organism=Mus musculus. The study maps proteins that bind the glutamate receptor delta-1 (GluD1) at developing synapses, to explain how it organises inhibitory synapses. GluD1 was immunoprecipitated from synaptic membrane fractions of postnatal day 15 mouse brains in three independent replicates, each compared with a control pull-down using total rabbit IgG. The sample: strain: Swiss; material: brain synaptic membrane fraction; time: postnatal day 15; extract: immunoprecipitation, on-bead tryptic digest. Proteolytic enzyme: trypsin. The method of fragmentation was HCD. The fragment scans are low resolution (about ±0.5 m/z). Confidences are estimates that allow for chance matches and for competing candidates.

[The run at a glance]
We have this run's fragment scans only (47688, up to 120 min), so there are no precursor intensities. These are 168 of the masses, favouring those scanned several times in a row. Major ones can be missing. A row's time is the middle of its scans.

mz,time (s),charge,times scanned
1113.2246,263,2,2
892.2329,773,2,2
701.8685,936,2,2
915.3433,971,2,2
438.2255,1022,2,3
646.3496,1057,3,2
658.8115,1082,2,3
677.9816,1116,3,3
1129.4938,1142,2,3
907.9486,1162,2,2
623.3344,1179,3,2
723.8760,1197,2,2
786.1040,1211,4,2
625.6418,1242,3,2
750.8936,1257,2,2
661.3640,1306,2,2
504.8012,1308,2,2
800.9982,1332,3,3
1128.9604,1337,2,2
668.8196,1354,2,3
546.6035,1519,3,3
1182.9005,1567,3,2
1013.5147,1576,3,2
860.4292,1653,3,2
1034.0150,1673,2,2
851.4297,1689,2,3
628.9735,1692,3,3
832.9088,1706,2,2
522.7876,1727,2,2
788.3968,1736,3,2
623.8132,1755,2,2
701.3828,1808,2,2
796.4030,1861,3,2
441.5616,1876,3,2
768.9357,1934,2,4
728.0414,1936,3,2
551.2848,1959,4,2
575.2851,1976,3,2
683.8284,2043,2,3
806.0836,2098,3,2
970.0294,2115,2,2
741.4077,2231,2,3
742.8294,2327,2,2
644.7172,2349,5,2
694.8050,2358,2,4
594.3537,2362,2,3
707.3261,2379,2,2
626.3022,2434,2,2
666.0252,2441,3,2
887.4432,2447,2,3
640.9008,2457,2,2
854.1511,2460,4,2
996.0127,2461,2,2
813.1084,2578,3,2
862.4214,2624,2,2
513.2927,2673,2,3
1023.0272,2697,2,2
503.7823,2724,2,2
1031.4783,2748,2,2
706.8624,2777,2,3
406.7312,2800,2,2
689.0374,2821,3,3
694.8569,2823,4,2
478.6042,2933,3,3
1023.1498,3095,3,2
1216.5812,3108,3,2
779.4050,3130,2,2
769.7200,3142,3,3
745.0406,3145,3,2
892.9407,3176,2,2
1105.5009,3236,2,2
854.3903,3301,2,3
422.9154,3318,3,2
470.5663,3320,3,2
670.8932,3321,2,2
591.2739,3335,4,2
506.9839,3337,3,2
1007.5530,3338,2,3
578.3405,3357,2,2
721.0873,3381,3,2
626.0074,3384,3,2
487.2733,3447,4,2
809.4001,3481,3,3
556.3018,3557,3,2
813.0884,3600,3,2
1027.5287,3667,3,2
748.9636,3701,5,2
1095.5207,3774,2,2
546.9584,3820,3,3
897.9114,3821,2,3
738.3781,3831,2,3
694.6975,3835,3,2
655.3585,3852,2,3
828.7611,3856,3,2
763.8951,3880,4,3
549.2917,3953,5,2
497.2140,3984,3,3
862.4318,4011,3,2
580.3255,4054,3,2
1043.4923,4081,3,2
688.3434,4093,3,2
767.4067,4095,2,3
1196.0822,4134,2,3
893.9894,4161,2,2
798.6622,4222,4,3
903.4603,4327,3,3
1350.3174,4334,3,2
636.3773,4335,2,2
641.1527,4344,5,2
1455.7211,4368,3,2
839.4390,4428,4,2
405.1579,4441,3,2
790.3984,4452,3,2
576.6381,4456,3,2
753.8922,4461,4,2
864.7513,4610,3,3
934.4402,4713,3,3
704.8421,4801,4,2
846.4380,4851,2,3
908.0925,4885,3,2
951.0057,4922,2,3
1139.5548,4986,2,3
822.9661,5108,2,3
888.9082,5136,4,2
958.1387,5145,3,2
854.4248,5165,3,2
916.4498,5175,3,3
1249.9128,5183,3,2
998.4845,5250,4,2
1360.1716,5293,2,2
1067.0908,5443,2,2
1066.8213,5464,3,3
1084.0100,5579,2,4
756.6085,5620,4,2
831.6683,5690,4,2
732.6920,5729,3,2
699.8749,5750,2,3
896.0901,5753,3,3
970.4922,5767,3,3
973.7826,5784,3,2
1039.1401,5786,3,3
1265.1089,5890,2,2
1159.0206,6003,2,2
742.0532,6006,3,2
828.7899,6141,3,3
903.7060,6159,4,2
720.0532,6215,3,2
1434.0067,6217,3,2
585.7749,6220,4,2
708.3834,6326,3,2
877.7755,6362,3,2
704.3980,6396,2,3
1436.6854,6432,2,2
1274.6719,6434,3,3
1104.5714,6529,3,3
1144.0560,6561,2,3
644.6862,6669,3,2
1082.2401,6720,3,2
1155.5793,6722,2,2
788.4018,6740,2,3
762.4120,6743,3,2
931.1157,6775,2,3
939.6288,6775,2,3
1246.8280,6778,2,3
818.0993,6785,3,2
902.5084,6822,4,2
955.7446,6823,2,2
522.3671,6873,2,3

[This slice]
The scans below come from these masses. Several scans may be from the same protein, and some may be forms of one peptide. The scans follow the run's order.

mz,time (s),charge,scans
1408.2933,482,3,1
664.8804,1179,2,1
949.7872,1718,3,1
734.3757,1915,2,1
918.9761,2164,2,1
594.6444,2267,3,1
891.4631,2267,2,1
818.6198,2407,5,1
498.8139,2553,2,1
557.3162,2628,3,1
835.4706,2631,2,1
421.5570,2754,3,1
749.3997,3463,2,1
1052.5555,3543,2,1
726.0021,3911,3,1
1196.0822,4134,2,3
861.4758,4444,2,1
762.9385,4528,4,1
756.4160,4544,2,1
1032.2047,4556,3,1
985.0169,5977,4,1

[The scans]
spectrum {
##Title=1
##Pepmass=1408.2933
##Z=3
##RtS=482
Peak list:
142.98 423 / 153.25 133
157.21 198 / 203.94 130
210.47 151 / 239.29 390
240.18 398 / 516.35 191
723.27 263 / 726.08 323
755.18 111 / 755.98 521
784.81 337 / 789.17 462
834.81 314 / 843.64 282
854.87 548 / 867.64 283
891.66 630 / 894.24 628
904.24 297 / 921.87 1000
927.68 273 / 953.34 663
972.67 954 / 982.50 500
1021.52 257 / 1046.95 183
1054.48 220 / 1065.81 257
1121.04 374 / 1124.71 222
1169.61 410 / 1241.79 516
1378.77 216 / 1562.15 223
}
Peak annotations: none made
Assignment: unassigned

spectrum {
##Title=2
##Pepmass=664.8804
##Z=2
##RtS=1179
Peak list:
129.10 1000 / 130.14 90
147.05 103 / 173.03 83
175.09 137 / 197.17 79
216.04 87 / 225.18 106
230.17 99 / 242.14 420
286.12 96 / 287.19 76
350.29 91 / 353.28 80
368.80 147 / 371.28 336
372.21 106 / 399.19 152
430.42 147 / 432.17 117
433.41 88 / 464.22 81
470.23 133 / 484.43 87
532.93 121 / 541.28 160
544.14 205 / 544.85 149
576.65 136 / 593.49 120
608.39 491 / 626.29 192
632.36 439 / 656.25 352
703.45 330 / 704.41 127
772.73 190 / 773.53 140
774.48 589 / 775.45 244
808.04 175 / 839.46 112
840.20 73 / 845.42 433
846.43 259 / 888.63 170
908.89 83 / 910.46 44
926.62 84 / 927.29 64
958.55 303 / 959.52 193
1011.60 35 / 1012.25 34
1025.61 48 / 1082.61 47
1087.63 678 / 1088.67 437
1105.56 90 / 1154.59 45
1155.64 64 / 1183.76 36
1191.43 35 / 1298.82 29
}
Peak annotations: 175.09 (y1), 225.18 (b2-NH3), 242.14 (b2), 286.12 (y2-H2O), 353.28 (b3-H2O), 371.28 (b3), 372.21 (b3 isotope), 432.17 (y3), 484.43 (b4), 608.39 (y11++ or b6-H2O), 626.29 (b6), 632.36 (y5), 656.25 (prec-H2O++), 703.45 (y6), 704.41 (y6 isotope), 774.48 (y7), 775.45 (y7 isotope), 845.42 (y8), 846.43 (y8 isotope), 958.55 (y9), 959.52 (y9 isotope), 1025.61 (b10), 1087.63 (y10), 1088.67 (y10 isotope), 1154.59 (b11)
Assignment: LKELAAAAEKER
Certainty: 99%
Protein: Sterile alpha motif domain-containing protein 14 (Samd14, Q8K070)

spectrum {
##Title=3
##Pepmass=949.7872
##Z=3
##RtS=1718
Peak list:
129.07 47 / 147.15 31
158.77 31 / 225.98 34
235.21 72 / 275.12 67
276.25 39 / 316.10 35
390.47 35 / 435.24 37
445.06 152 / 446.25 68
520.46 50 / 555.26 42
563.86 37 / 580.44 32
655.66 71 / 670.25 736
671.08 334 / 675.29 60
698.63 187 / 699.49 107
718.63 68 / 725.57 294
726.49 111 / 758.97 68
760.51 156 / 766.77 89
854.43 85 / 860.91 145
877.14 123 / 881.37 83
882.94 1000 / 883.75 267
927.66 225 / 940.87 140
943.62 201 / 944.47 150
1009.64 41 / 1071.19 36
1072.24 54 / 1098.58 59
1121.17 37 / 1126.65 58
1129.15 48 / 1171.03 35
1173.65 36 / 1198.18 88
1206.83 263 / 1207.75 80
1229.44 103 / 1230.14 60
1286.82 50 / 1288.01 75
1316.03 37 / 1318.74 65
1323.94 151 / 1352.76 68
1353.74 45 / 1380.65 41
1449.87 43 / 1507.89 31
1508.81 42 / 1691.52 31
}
Peak annotations: 129.07 (y1-H2O), 147.15 (y1), 275.12 (y2), 435.24 (b4), 563.86 (y11++), 725.57 (y14++ or b21+++), 854.43 (y8-NH3), 860.91 (b16++), 877.14 (y25-H2O+++ or y25-NH3+++), 881.37 (b8), 882.94 (y25+++), 943.62 (prec-H2O+++), 1098.58 (y21++), 1126.65 (y11), 1206.83 (y23++), 1229.44 (b24++), 1286.82 (b25++), 1323.94 (y25++), 1352.76 (y13), 1353.74 (y13 isotope), 1449.87 (y14)
Assignment: AEPHSEDDSRDASPPEPASPTIGLDKK at M+1
Certainty: 99%
Protein: Sterile alpha motif domain-containing protein 14 (Samd14, Q8K070)

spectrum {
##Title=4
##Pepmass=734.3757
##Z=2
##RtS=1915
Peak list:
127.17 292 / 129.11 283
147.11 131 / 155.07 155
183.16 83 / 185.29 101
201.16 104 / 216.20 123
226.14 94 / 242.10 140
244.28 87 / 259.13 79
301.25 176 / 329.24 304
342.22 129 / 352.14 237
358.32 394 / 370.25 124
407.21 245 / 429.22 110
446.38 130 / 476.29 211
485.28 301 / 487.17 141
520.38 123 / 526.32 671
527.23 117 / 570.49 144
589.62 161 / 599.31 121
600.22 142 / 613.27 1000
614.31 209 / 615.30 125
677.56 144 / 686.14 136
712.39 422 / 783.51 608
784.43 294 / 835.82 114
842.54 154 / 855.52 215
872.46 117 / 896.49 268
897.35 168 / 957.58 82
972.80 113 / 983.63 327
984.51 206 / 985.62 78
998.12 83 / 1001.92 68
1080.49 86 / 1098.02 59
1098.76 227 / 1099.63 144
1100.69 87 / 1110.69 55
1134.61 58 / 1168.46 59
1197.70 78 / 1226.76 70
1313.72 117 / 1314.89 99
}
Peak annotations: 127.17 (a2), 129.11 (y1-H2O), 147.11 (y1), 155.07 (b2), 242.10 (b3), 301.25 (y3), 342.22 (a4), 352.14 (b4-H2O), 358.32 (y4), 370.25 (b4), 429.22 (y5), 485.28 (b5), 526.32 (y6), 527.23 (y6 isotope), 613.27 (y7), 614.31 (y7 isotope), 712.39 (y8), 783.51 (y9), 784.43 (y9 isotope), 855.52 (b9), 896.49 (y10), 897.35 (y10 isotope), 983.63 (y11), 984.51 (y11 isotope), 1098.76 (y12), 1099.63 (y12 isotope), 1110.69 (b12), 1226.76 (y13), 1313.72 (y14), 1314.89 (y14 isotope)
Assignment: GPSQDSLAVSPAGPGK
Certainty: 98%
Protein: Mapkbp1 protein (Mapkbp1, Q921Q9)

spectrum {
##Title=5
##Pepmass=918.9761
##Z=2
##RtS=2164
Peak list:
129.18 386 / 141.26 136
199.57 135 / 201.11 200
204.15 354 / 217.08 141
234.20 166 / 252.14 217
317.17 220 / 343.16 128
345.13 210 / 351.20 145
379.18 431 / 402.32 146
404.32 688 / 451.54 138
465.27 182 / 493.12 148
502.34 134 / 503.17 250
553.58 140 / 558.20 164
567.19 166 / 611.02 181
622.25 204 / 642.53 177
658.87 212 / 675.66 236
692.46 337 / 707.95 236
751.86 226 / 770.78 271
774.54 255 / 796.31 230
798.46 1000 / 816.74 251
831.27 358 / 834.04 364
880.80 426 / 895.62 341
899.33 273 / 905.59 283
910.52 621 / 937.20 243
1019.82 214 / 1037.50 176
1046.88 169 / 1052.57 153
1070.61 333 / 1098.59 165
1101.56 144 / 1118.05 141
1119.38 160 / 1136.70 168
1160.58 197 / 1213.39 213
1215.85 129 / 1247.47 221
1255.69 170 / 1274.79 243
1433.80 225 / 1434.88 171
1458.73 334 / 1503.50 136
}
Peak annotations: 129.18 (y1-H2O), 204.15 (y2), 317.17 (y3), 351.20 (a4), 379.18 (b4), 404.32 (y4), 465.27 (a5), 622.25 (b6), 798.46 (y15++), 834.04 (y16++), 1433.80 (b14), 1434.88 (b14 isotope), 1458.73 (y14)
Assignment: GLAHNETEQSGPLVSLGK
Certainty: 99%
Protein: Mapkbp1 protein (Mapkbp1, Q921Q9)

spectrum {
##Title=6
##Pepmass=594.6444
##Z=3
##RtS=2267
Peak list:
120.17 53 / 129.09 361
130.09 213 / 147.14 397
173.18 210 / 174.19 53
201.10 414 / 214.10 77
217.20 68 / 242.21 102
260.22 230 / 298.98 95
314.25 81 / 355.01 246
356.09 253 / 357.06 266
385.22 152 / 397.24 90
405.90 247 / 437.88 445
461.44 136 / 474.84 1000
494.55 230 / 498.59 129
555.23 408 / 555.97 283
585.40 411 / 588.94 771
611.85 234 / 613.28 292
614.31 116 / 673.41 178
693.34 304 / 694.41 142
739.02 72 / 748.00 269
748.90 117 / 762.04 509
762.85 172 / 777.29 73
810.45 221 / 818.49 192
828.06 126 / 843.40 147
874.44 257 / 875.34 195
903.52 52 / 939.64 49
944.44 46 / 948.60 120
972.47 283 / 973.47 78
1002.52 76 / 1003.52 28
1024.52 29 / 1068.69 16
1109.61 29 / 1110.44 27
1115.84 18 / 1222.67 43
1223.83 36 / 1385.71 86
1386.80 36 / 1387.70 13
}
Peak annotations: 129.09 (a1 or y1-H2O), 147.14 (y1), 242.21 (a2 or y2-H2O), 260.22 (y2), 385.22 (b3), 397.24 (y3), 405.90 (y6++), 461.44 (y7-H2O++), 555.23 (b9++), 585.40 (y9++), 588.94 (prec-H2O+++), 611.85 (b10++), 613.28 (b5), 614.31 (b5 isotope), 673.41 (y5), 693.34 (b11++), 748.00 (y12-H2O++), 762.04 (b12++), 810.45 (y6), 818.49 (b13++), 843.40 (b7), 939.64 (y7), 944.44 (a8), 972.47 (b8), 973.47 (b8 isotope), 1068.69 (y8), 1109.61 (b9), 1222.67 (b10), 1223.83 (b10 isotope), 1385.71 (b11), 1386.80 (b11 isotope)
Assignment: RIDLDTEEHIYHLK
Certainty: 99%
Protein: Oxysterol-binding protein-related protein 6 (Osbpl6, Q8BXR9)

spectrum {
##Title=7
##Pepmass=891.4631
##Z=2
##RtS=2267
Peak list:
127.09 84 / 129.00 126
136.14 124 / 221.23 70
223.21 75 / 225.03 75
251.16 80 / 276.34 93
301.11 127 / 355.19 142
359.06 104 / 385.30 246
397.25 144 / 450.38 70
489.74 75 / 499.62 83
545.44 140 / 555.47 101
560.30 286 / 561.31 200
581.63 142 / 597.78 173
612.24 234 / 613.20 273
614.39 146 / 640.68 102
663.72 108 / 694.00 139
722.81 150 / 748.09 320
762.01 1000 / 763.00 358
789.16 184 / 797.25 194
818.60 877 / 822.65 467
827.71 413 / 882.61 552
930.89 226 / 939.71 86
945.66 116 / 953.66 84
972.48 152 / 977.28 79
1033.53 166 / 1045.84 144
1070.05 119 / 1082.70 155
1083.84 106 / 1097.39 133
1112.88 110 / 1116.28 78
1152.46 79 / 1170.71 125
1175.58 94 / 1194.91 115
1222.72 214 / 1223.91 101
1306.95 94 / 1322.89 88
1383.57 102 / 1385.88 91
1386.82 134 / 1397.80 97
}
Same neutral mass as scan 6, in a different charge state and at about the same time. The peaks in common include scan 6's b3, b5, b8, b9++, b10, b12++, b13++ and y3.
Peak annotations: 136.14 (Imm-Y), 385.30 (b3), 397.25 (y3), 555.47 (b9++), 560.30 (y4), 613.20 (b5), 614.39 (b5 isotope), 748.09 (y12-H2O++), 762.01 (b12++), 818.60 (b13++), 882.61 (prec-H2O++), 972.48 (b8), 1152.46 (y9-NH3), 1222.72 (b10), 1223.91 (b10 isotope), 1397.80 (y11)
Assignment: RIDLDTEEHIYHLK
Certainty: 99%
Protein: Oxysterol-binding protein-related protein 6 (Osbpl6, Q8BXR9)

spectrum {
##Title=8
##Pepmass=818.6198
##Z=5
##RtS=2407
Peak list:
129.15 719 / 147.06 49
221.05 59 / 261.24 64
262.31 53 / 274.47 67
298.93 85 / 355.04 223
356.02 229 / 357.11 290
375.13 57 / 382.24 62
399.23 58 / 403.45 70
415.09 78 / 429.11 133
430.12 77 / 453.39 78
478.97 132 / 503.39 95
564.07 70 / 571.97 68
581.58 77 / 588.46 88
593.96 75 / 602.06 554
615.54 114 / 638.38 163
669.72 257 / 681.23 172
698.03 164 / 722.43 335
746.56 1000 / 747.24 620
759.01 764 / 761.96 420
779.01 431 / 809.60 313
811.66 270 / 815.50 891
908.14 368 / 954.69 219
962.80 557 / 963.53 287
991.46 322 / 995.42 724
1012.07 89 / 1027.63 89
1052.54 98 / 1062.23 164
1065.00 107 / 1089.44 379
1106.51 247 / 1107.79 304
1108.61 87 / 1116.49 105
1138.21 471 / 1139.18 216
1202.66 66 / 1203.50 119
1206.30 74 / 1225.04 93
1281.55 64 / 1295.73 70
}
Peak annotations: 129.15 (y1-H2O), 147.06 (y1), 399.23 (y3), 602.06 (y10++ or b11++), 759.01 (y22+++), 908.14 (b17++), 962.80 (y28+++ or b29+++), 995.42 (b30+++), 1012.07 (y19++), 1089.44 (y21++), 1106.51 (b10), 1202.66 (y10), 1203.50 (b11), 1281.55 (b26++)
Assignment: KDVNDTASFKPPEVASKPPGASLAGPKPVPQSQFSEHDK at M+1
Certainty: 40%
Other possibilities: KDVNDTASFKPPEVASKPPGASLAGPKPVPQ[Deamidated]SQFSEHDK (20%); KDVNDTASFKPPEVASKPPGASLAGPKPVPQSQ[Deamidated]FSEHDK (20%)
Protein: Tight junction protein 1 (Tjp1, P39447), if the peptide is right

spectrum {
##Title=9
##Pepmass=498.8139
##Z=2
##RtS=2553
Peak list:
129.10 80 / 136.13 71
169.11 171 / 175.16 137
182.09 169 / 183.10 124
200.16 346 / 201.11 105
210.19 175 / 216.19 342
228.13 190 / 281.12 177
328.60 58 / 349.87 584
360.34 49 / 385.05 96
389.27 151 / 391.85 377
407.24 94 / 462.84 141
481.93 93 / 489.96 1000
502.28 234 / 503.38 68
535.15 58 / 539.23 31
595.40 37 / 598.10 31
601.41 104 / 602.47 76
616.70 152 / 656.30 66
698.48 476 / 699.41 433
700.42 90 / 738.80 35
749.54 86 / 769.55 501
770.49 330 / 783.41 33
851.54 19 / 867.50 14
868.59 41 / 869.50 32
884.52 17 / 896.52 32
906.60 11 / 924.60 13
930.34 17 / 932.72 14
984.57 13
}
Peak annotations: 175.16 (y1), 200.16 (a2), 210.19 (b2-H2O), 228.13 (b2), 281.12 (b3-H2O), 349.87 (y6++), 389.27 (y3), 489.96 (prec-H2O++), 502.28 (y4), 503.38 (y4 isotope), 601.41 (y5), 698.48 (y6), 769.55 (y7), 851.54 (y8-NH3), 868.59 (y8)
Assignment: QVAPVLLTR
Certainty: 99%
Protein: Mapkbp1 protein (Mapkbp1, Q921Q9)

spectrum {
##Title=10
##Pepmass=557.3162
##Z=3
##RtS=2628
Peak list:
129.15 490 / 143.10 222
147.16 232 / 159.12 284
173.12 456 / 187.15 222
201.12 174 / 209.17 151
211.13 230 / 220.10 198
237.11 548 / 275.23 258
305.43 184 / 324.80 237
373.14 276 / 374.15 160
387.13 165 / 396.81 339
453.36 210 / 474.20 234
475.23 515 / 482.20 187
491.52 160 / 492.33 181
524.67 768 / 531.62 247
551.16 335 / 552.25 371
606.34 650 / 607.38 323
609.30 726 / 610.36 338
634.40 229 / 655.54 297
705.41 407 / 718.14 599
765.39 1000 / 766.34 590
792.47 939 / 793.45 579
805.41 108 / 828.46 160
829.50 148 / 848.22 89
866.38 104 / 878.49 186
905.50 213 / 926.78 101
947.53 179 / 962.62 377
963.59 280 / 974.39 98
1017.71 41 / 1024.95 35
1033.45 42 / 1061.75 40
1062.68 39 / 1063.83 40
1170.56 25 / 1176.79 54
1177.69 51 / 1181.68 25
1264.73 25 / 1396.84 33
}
Peak annotations: 129.15 (y1-H2O), 147.16 (y1), 209.17 (a2), 220.10 (b2-NH3), 237.11 (b2), 275.23 (y2), 305.43 (b6++), 396.81 (y7++), 453.36 (y8++), 474.20 (b10-H2O++), 475.23 (y4), 482.20 (y9++), 524.67 (y15+++), 531.62 (y10++), 606.34 (y5), 607.38 (y5 isotope), 609.30 (b6), 610.36 (b6 isotope), 705.41 (y6), 765.39 (b8), 766.34 (b8 isotope), 792.47 (y7), 793.45 (y7 isotope), 878.49 (b9), 905.50 (y8), 947.53 (b10-H2O), 962.62 (y9), 963.59 (y9 isotope), 1061.75 (y10), 1176.79 (y11), 1264.73 (b13-H2O)
Assignment: VHGSIDVGLSVMSIKK
Certainty: 99%
Protein: Oxysterol-binding protein-related protein 6 (Osbpl6, Q8BXR9)

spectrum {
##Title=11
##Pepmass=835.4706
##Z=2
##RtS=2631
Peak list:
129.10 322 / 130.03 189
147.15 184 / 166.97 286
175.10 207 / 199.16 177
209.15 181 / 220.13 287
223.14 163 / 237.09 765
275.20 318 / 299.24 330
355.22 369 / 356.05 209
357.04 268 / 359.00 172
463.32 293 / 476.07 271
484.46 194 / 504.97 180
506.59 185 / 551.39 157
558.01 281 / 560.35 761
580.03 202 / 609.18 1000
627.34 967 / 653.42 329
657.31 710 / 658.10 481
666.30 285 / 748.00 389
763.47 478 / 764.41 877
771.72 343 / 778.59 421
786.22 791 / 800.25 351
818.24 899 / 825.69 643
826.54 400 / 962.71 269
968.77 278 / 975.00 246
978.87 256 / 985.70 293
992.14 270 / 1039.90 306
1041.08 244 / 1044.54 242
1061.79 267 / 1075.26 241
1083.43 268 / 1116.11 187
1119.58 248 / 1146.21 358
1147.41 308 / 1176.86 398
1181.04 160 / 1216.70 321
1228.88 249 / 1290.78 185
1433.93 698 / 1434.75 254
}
The same neutral mass as scan 10, at another charge and at about the same time. Shared peaks include scan 10's b2, b6, y1, y2, y9, y10 and y11.
Peak annotations: 129.10 (y1-H2O), 147.15 (y1), 209.15 (a2), 237.09 (b2), 275.20 (y2), 476.07 (b5-H2O), 580.03 (y11-H2O++), 609.18 (b6), 786.22 (y15++), 962.71 (y9), 1044.54 (y10-NH3), 1061.79 (y10), 1176.86 (y11), 1433.93 (y14), 1434.75 (y14 isotope)
Assignment: VHGSIDVGLSVMSIKK
Certainty: 90%
Protein: Oxysterol-binding protein-related protein 6 (Osbpl6, Q8BXR9)

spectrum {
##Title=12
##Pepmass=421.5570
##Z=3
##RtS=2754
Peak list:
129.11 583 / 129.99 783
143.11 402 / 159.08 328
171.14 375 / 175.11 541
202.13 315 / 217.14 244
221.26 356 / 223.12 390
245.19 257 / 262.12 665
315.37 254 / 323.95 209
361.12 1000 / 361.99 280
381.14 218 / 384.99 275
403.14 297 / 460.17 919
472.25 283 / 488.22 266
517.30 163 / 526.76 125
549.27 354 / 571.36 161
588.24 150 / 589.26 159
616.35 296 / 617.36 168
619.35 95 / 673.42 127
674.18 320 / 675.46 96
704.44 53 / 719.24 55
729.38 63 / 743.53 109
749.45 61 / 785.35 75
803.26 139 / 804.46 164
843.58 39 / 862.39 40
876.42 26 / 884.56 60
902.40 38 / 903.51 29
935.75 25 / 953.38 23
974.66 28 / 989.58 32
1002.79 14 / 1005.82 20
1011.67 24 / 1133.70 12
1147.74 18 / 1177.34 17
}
Peak annotations: 159.08 (Imm-W), 175.11 (y1), 262.12 (y2), 361.12 (y3), 361.99 (y3 isotope), 460.17 (y4), 488.22 (b4), 589.26 (y5), 674.18 (b5), 785.35 (b6-H2O), 803.26 (b6), 902.40 (b7)
Assignment: KLMDWEVVSR
Certainty: 99%
Protein: Tyrosine-protein phosphatase non-receptor type 4 (Ptpn4, Q9WU22)

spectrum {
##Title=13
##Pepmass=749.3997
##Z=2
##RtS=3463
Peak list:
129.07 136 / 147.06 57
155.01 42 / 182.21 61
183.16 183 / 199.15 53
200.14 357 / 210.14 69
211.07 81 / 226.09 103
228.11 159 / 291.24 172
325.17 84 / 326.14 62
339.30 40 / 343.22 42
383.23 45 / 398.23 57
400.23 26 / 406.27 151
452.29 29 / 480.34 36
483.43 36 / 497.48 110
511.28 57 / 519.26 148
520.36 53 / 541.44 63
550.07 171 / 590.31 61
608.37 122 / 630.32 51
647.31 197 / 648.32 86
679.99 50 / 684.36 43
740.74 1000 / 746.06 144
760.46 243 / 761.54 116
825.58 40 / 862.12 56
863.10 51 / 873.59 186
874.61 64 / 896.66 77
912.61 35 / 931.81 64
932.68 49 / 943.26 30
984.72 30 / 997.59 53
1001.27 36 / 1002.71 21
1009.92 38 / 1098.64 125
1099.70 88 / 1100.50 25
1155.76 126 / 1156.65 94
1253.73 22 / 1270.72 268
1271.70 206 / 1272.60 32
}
Peak annotations: 129.07 (y1-H2O), 147.06 (y1), 200.14 (a2), 210.14 (b2-H2O), 211.07 (b2-NH3), 228.11 (b2), 291.24 (y3), 325.17 (b3-H2O), 343.22 (b3), 383.23 (b4-NH3), 400.23 (b4), 406.27 (y4), 480.34 (b5-NH3), 497.48 (b5), 519.26 (y5), 520.36 (y5 isotope), 550.07 (y10++), 608.37 (b6-NH3), 630.32 (y6-NH3), 647.31 (y6), 648.32 (y6 isotope), 740.74 (prec-H2O++), 760.46 (y7), 761.54 (y7 isotope), 873.59 (y8), 874.61 (y8 isotope), 1098.64 (y10), 1099.70 (y10 isotope), 1155.76 (y11), 1156.65 (y11 isotope), 1253.73 (y12-NH3), 1270.72 (y12), 1271.70 (y12 isotope)
Assignment: QVDGPQLLQLDGSK
Certainty: 99%
Protein: Sterile alpha motif domain-containing protein 14 (Samd14, Q8K070)

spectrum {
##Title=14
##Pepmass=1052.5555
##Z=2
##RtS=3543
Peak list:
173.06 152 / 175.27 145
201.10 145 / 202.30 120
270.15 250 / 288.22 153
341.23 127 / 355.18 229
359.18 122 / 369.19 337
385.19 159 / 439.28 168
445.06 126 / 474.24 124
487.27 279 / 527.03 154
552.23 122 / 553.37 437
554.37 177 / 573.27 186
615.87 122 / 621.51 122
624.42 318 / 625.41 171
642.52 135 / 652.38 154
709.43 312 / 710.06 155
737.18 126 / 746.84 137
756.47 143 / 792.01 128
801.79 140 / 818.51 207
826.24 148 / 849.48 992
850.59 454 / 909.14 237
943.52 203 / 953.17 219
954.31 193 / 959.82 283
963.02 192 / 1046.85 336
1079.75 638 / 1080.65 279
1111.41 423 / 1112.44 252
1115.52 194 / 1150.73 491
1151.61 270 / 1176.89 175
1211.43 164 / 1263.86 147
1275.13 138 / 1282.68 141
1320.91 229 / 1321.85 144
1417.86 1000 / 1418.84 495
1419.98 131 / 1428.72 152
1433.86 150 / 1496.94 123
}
Peak annotations: 175.27 (y1), 201.10 (b2), 270.15 (b3-H2O), 288.22 (b3 or y2), 369.19 (b4-H2O), 385.19 (y3), 439.28 (y4-NH3), 553.37 (y5), 554.37 (y5 isotope), 573.27 (b6), 624.42 (y6), 625.41 (y6 isotope), 709.43 (y14++), 756.47 (a8), 849.48 (y8), 850.59 (y8 isotope), 909.14 (y18++), 1079.75 (y10), 1080.65 (y10 isotope), 1150.73 (y11), 1151.61 (y11 isotope), 1263.86 (y12), 1320.91 (y13), 1321.85 (y13 isotope), 1417.86 (y14), 1418.84 (y14 isotope)
Assignment: SISVGENPGLATEPQAPAPIR
Certainty: 99%
Protein: Mapkbp1 protein (Mapkbp1, Q921Q9)

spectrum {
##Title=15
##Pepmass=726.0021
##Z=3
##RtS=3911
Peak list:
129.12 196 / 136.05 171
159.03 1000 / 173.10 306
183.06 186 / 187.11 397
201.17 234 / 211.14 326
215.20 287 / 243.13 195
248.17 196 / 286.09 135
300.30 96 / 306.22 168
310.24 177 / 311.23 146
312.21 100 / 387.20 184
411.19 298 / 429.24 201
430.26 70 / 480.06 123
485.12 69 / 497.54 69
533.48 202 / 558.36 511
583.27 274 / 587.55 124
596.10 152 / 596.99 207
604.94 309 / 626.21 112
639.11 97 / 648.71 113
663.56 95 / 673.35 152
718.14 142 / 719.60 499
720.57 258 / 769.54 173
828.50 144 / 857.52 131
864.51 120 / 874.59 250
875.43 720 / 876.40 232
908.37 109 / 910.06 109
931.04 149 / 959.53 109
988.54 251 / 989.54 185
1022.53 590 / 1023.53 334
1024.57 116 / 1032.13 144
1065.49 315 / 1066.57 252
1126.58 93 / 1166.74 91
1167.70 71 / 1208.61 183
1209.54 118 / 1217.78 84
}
Peak annotations: 129.12 (y1-H2O), 173.10 (a2), 183.06 (b2-H2O), 201.17 (b2), 411.19 (b4-H2O), 429.24 (b4), 430.26 (b4 isotope), 497.54 (y14+++), 558.36 (b5), 583.27 (y5), 828.50 (y8), 874.59 (y16++), 931.04 (y17++), 959.53 (y9), 988.54 (y18++), 1032.13 (y19++), 1217.78 (b11)
Assignment: LSDLEERTAAMMSSADSFSK
Certainty: 90%
Protein: Syntaxin-binding protein 5 (Stxbp5, Q8K400)

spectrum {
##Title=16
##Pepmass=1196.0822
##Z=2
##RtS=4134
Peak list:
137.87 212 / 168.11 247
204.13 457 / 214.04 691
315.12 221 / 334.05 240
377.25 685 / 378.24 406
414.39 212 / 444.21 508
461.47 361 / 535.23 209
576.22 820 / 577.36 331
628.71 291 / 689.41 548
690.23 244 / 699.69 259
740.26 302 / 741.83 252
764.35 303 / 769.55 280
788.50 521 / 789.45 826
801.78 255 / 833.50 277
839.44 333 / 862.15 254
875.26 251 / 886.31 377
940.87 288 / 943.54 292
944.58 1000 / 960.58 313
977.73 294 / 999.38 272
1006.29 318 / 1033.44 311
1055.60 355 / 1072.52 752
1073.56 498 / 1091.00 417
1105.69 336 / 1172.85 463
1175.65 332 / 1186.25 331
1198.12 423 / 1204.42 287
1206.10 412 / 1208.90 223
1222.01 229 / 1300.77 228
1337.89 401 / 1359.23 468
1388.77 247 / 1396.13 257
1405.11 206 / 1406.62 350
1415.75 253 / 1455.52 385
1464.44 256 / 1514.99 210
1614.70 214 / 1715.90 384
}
Peak annotations: 204.13 (y2), 214.04 (b2), 315.12 (y3-H2O), 377.25 (b3), 461.47 (y4), 535.23 (a4), 576.22 (y5), 577.36 (y5 isotope), 689.41 (y6), 690.23 (y6 isotope), 764.35 (b6), 788.50 (y7), 944.58 (y9), 977.73 (b8), 1072.52 (y10), 1073.56 (y10 isotope), 1300.77 (y12)
Assignment: VNYWNSNVNEVQGVVIDQEGK
Certainty: 99%
Protein: Oxysterol-binding protein-related protein 6 (Osbpl6, Q8BXR9)

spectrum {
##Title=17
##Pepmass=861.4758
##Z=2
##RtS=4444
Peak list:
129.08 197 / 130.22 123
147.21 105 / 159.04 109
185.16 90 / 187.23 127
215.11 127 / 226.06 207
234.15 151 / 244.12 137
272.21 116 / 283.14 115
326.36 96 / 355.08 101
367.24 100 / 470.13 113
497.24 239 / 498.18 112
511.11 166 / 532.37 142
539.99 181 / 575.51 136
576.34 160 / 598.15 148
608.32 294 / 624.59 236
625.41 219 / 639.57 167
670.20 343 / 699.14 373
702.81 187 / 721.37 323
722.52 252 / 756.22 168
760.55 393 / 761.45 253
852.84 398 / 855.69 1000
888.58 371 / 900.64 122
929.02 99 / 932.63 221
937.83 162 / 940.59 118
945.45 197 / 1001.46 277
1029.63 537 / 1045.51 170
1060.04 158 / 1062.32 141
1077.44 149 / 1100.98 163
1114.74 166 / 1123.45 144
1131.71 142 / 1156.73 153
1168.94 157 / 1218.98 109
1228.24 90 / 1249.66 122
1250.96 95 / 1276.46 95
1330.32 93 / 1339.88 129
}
Peak annotations: 129.08 (y1-H2O), 147.21 (y1), 532.37 (y5), 608.32 (b6), 670.20 (y12++), 699.14 (y13++), 721.37 (b7), 760.55 (y7), 852.84 (prec-H2O++), 888.58 (y8), 945.45 (b9-NH3), 1114.74 (y10), 1339.88 (y12)
Assignment: [Gln->pyro-Glu]-QVDGPQLLQLDGSKLK
Certainty: 99%
Protein: Sterile alpha motif domain-containing protein 14 (Samd14, Q8K070)

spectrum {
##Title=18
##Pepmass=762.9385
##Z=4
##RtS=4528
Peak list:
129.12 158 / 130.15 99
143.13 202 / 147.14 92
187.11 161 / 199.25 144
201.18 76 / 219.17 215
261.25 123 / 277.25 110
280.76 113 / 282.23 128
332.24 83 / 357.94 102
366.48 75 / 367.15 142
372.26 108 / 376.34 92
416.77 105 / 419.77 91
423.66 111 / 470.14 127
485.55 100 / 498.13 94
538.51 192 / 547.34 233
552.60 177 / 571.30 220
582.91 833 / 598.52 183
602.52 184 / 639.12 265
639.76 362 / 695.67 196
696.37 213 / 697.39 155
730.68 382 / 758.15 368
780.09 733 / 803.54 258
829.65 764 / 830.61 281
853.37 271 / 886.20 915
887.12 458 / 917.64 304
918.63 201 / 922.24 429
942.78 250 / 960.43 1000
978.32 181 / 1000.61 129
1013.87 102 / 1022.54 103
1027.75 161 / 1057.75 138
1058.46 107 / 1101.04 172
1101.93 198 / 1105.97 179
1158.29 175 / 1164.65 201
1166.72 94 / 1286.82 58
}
Peak annotations: 129.12 (y1-H2O), 143.13 (a2), 147.14 (y1), 419.77 (b8++), 485.55 (y4), 582.91 (b12++), 598.52 (y5), 639.76 (b13++), 696.37 (b14++ or y6-NH3), 730.68 (y12++ or b21-H2O+++), 758.15 (prec-H2O++++), 780.09 (y13++), 829.65 (y14++), 886.20 (y15++), 942.78 (y16++), 978.32 (y17++), 1013.87 (y18++), 1022.54 (b10), 1105.97 (y20++), 1164.65 (b12), 1166.72 (y10-NH3)
Assignment: GITSRPEPPSAAILVVYLDRAQDLPLKK at M+1
Certainty: 90%
Protein: Extended synaptotagmin-1 (Esyt1, Q3U7R1)

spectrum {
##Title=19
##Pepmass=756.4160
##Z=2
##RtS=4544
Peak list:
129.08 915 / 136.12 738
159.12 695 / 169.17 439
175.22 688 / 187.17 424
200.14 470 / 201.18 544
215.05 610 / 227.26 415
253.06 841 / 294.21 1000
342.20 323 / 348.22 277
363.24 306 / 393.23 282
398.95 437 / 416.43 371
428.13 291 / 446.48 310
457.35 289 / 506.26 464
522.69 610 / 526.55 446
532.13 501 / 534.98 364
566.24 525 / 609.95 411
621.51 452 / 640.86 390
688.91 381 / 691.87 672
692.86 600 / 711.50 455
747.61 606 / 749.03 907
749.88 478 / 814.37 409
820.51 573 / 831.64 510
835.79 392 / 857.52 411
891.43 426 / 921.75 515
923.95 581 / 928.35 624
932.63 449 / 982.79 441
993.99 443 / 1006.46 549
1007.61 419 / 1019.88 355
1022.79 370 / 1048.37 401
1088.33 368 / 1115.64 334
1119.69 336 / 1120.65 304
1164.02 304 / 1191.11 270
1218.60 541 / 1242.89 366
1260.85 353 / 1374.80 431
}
Peak annotations: 129.08 (y1-H2O), 253.06 (b2), 294.21 (y2), 393.23 (y3), 506.26 (y4), 566.24 (b5), 747.61 (prec-H2O++), 891.43 (b8), 1006.46 (b9), 1007.61 (b9 isotope), 1218.60 (b11), 1374.80 (y12)
Assignment: HDQGQVLLDIVFK
Certainty: 99%
Protein: Tyrosine-protein phosphatase non-receptor type 4 (Ptpn4, Q9WU22)

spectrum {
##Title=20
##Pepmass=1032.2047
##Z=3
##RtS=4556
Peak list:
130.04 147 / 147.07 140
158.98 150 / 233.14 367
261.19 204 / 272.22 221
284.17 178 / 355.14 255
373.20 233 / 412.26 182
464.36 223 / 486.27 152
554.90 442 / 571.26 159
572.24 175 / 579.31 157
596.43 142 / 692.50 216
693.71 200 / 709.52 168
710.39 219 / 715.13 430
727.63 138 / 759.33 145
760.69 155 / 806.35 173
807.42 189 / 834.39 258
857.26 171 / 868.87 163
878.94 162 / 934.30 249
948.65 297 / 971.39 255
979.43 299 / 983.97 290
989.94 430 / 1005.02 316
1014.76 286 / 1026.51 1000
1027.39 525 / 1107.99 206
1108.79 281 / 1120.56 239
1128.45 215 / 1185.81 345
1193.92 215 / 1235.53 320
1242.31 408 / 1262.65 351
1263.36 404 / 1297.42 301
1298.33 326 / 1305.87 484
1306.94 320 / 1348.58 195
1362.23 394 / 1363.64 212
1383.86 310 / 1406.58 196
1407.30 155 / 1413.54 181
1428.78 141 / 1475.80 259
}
Peak annotations: 130.04 (y1-NH3), 147.07 (y1), 284.17 (y2), 571.26 (y5), 579.31 (y10++), 692.50 (y12++ or b6-H2O), 710.39 (b6), 715.13 (b12++), 834.39 (y15++ or y22+++), 1026.51 (prec-H2O+++), 1128.45 (y20++), 1262.65 (b22++), 1297.42 (b23-H2O++), 1305.87 (b23++), 1348.58 (y24++), 1383.86 (y12), 1406.58 (b25++), 1413.54 (y25++), 1428.78 (b12)
Assignment: LREPVDEVFDLDLAVPETTRLDSSLHK
Certainty: 90%
Protein: Sterile alpha motif domain-containing protein 14 (Samd14, Q8K070)

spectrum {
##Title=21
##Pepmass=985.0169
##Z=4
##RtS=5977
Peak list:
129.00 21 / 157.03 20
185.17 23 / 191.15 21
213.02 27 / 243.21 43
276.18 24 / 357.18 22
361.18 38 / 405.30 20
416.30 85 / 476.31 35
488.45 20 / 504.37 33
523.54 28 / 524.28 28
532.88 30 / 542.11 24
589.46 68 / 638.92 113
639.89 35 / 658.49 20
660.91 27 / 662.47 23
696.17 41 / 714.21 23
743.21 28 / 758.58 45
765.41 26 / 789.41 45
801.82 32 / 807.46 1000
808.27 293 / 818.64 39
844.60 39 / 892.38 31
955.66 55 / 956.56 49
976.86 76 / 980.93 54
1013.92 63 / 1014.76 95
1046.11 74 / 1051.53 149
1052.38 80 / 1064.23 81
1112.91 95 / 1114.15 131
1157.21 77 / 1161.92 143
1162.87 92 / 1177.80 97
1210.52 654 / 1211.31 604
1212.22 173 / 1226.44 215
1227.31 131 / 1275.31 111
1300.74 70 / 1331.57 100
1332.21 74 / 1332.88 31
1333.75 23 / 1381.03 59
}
Peak annotations: 191.15 (a2), 276.18 (b3), 416.30 (y4), 476.31 (b5), 638.92 (b13++), 658.49 (b7-H2O), 662.47 (y12++), 758.58 (y7), 807.46 (y22+++), 892.38 (b9), 1112.91 (y20++), 1161.92 (y21++), 1177.80 (b12 or y33-H2O+++), 1210.52 (y22++), 1331.57 (y24++), 1381.03 (y25++)
Assignment: AFGLSEASETALVLEPPVVSMEVQESHVLETLKPATK
Certainty: 90%
Protein: Protein SON (Son, Q9QX47)

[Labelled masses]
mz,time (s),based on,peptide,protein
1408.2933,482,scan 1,no label,-
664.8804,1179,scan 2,LKELAAAAEKER,Samd14
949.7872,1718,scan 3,AEPHSEDDSRDASPPEPASPTIGLDKK at M+1,Samd14
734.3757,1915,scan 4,GPSQDSLAVSPAGPGK,Mapkbp1
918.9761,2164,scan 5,GLAHNETEQSGPLVSLGK,Mapkbp1
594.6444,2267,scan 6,RIDLDTEEHIYHLK,Osbpl6
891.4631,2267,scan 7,RIDLDTEEHIYHLK,Osbpl6
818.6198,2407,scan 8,KDVNDTASFKPPEVASKPPGASLAGPKPVPQSQFSEHDK at M+1 (only a guess),"Tjp1, if the peptide is right"
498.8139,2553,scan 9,QVAPVLLTR,Mapkbp1
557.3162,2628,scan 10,VHGSIDVGLSVMSIKK,Osbpl6
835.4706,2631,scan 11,VHGSIDVGLSVMSIKK,Osbpl6
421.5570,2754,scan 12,KLMDWEVVSR,Ptpn4
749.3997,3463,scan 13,QVDGPQLLQLDGSK,Samd14
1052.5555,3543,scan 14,SISVGENPGLATEPQAPAPIR,Mapkbp1
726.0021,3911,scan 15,LSDLEERTAAMMSSADSFSK,Stxbp5
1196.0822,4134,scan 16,VNYWNSNVNEVQGVVIDQEGK,Osbpl6
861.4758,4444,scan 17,[Gln->pyro-Glu]-QVDGPQLLQLDGSKLK,Samd14
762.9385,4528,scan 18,GITSRPEPPSAAILVVYLDRAQDLPLKK at M+1,Esyt1
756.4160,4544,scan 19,HDQGQVLLDIVFK,Ptpn4
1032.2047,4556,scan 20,LREPVDEVFDLDLAVPETTRLDSSLHK,Samd14
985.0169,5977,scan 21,AFGLSEASETALVLEPPVVSMEVQESHVLETLKPATK,Son

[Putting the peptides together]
- Scans 2, 3, 13, 17 and 20: 5 peptides of Sterile alpha motif domain-containing protein 14 (Samd14, Q8K070). These scans cover residues 6-32, 161-187, 351-366 and 383-394 of its 417 residues.
- Scans 4, 5, 9 and 14: 4 peptides of Mapkbp1 protein (Mapkbp1, Q921Q9). These scans cover residues 41-56, 318-326, 411-431 and 469-486 of its 664 residues.
- Scans 6, 7, 10, 11 and 16: 3 peptides of Oxysterol-binding protein-related protein 6 (Osbpl6, Q8BXR9). These scans cover residues 130-145, 149-162 and 793-813 of its 959 residues.
- Scans 12 and 19: 2 peptides of Tyrosine-protein phosphatase non-receptor type 4 (Ptpn4, Q9WU22). These scans cover residues 48-60 and 366-375 of its 926 residues.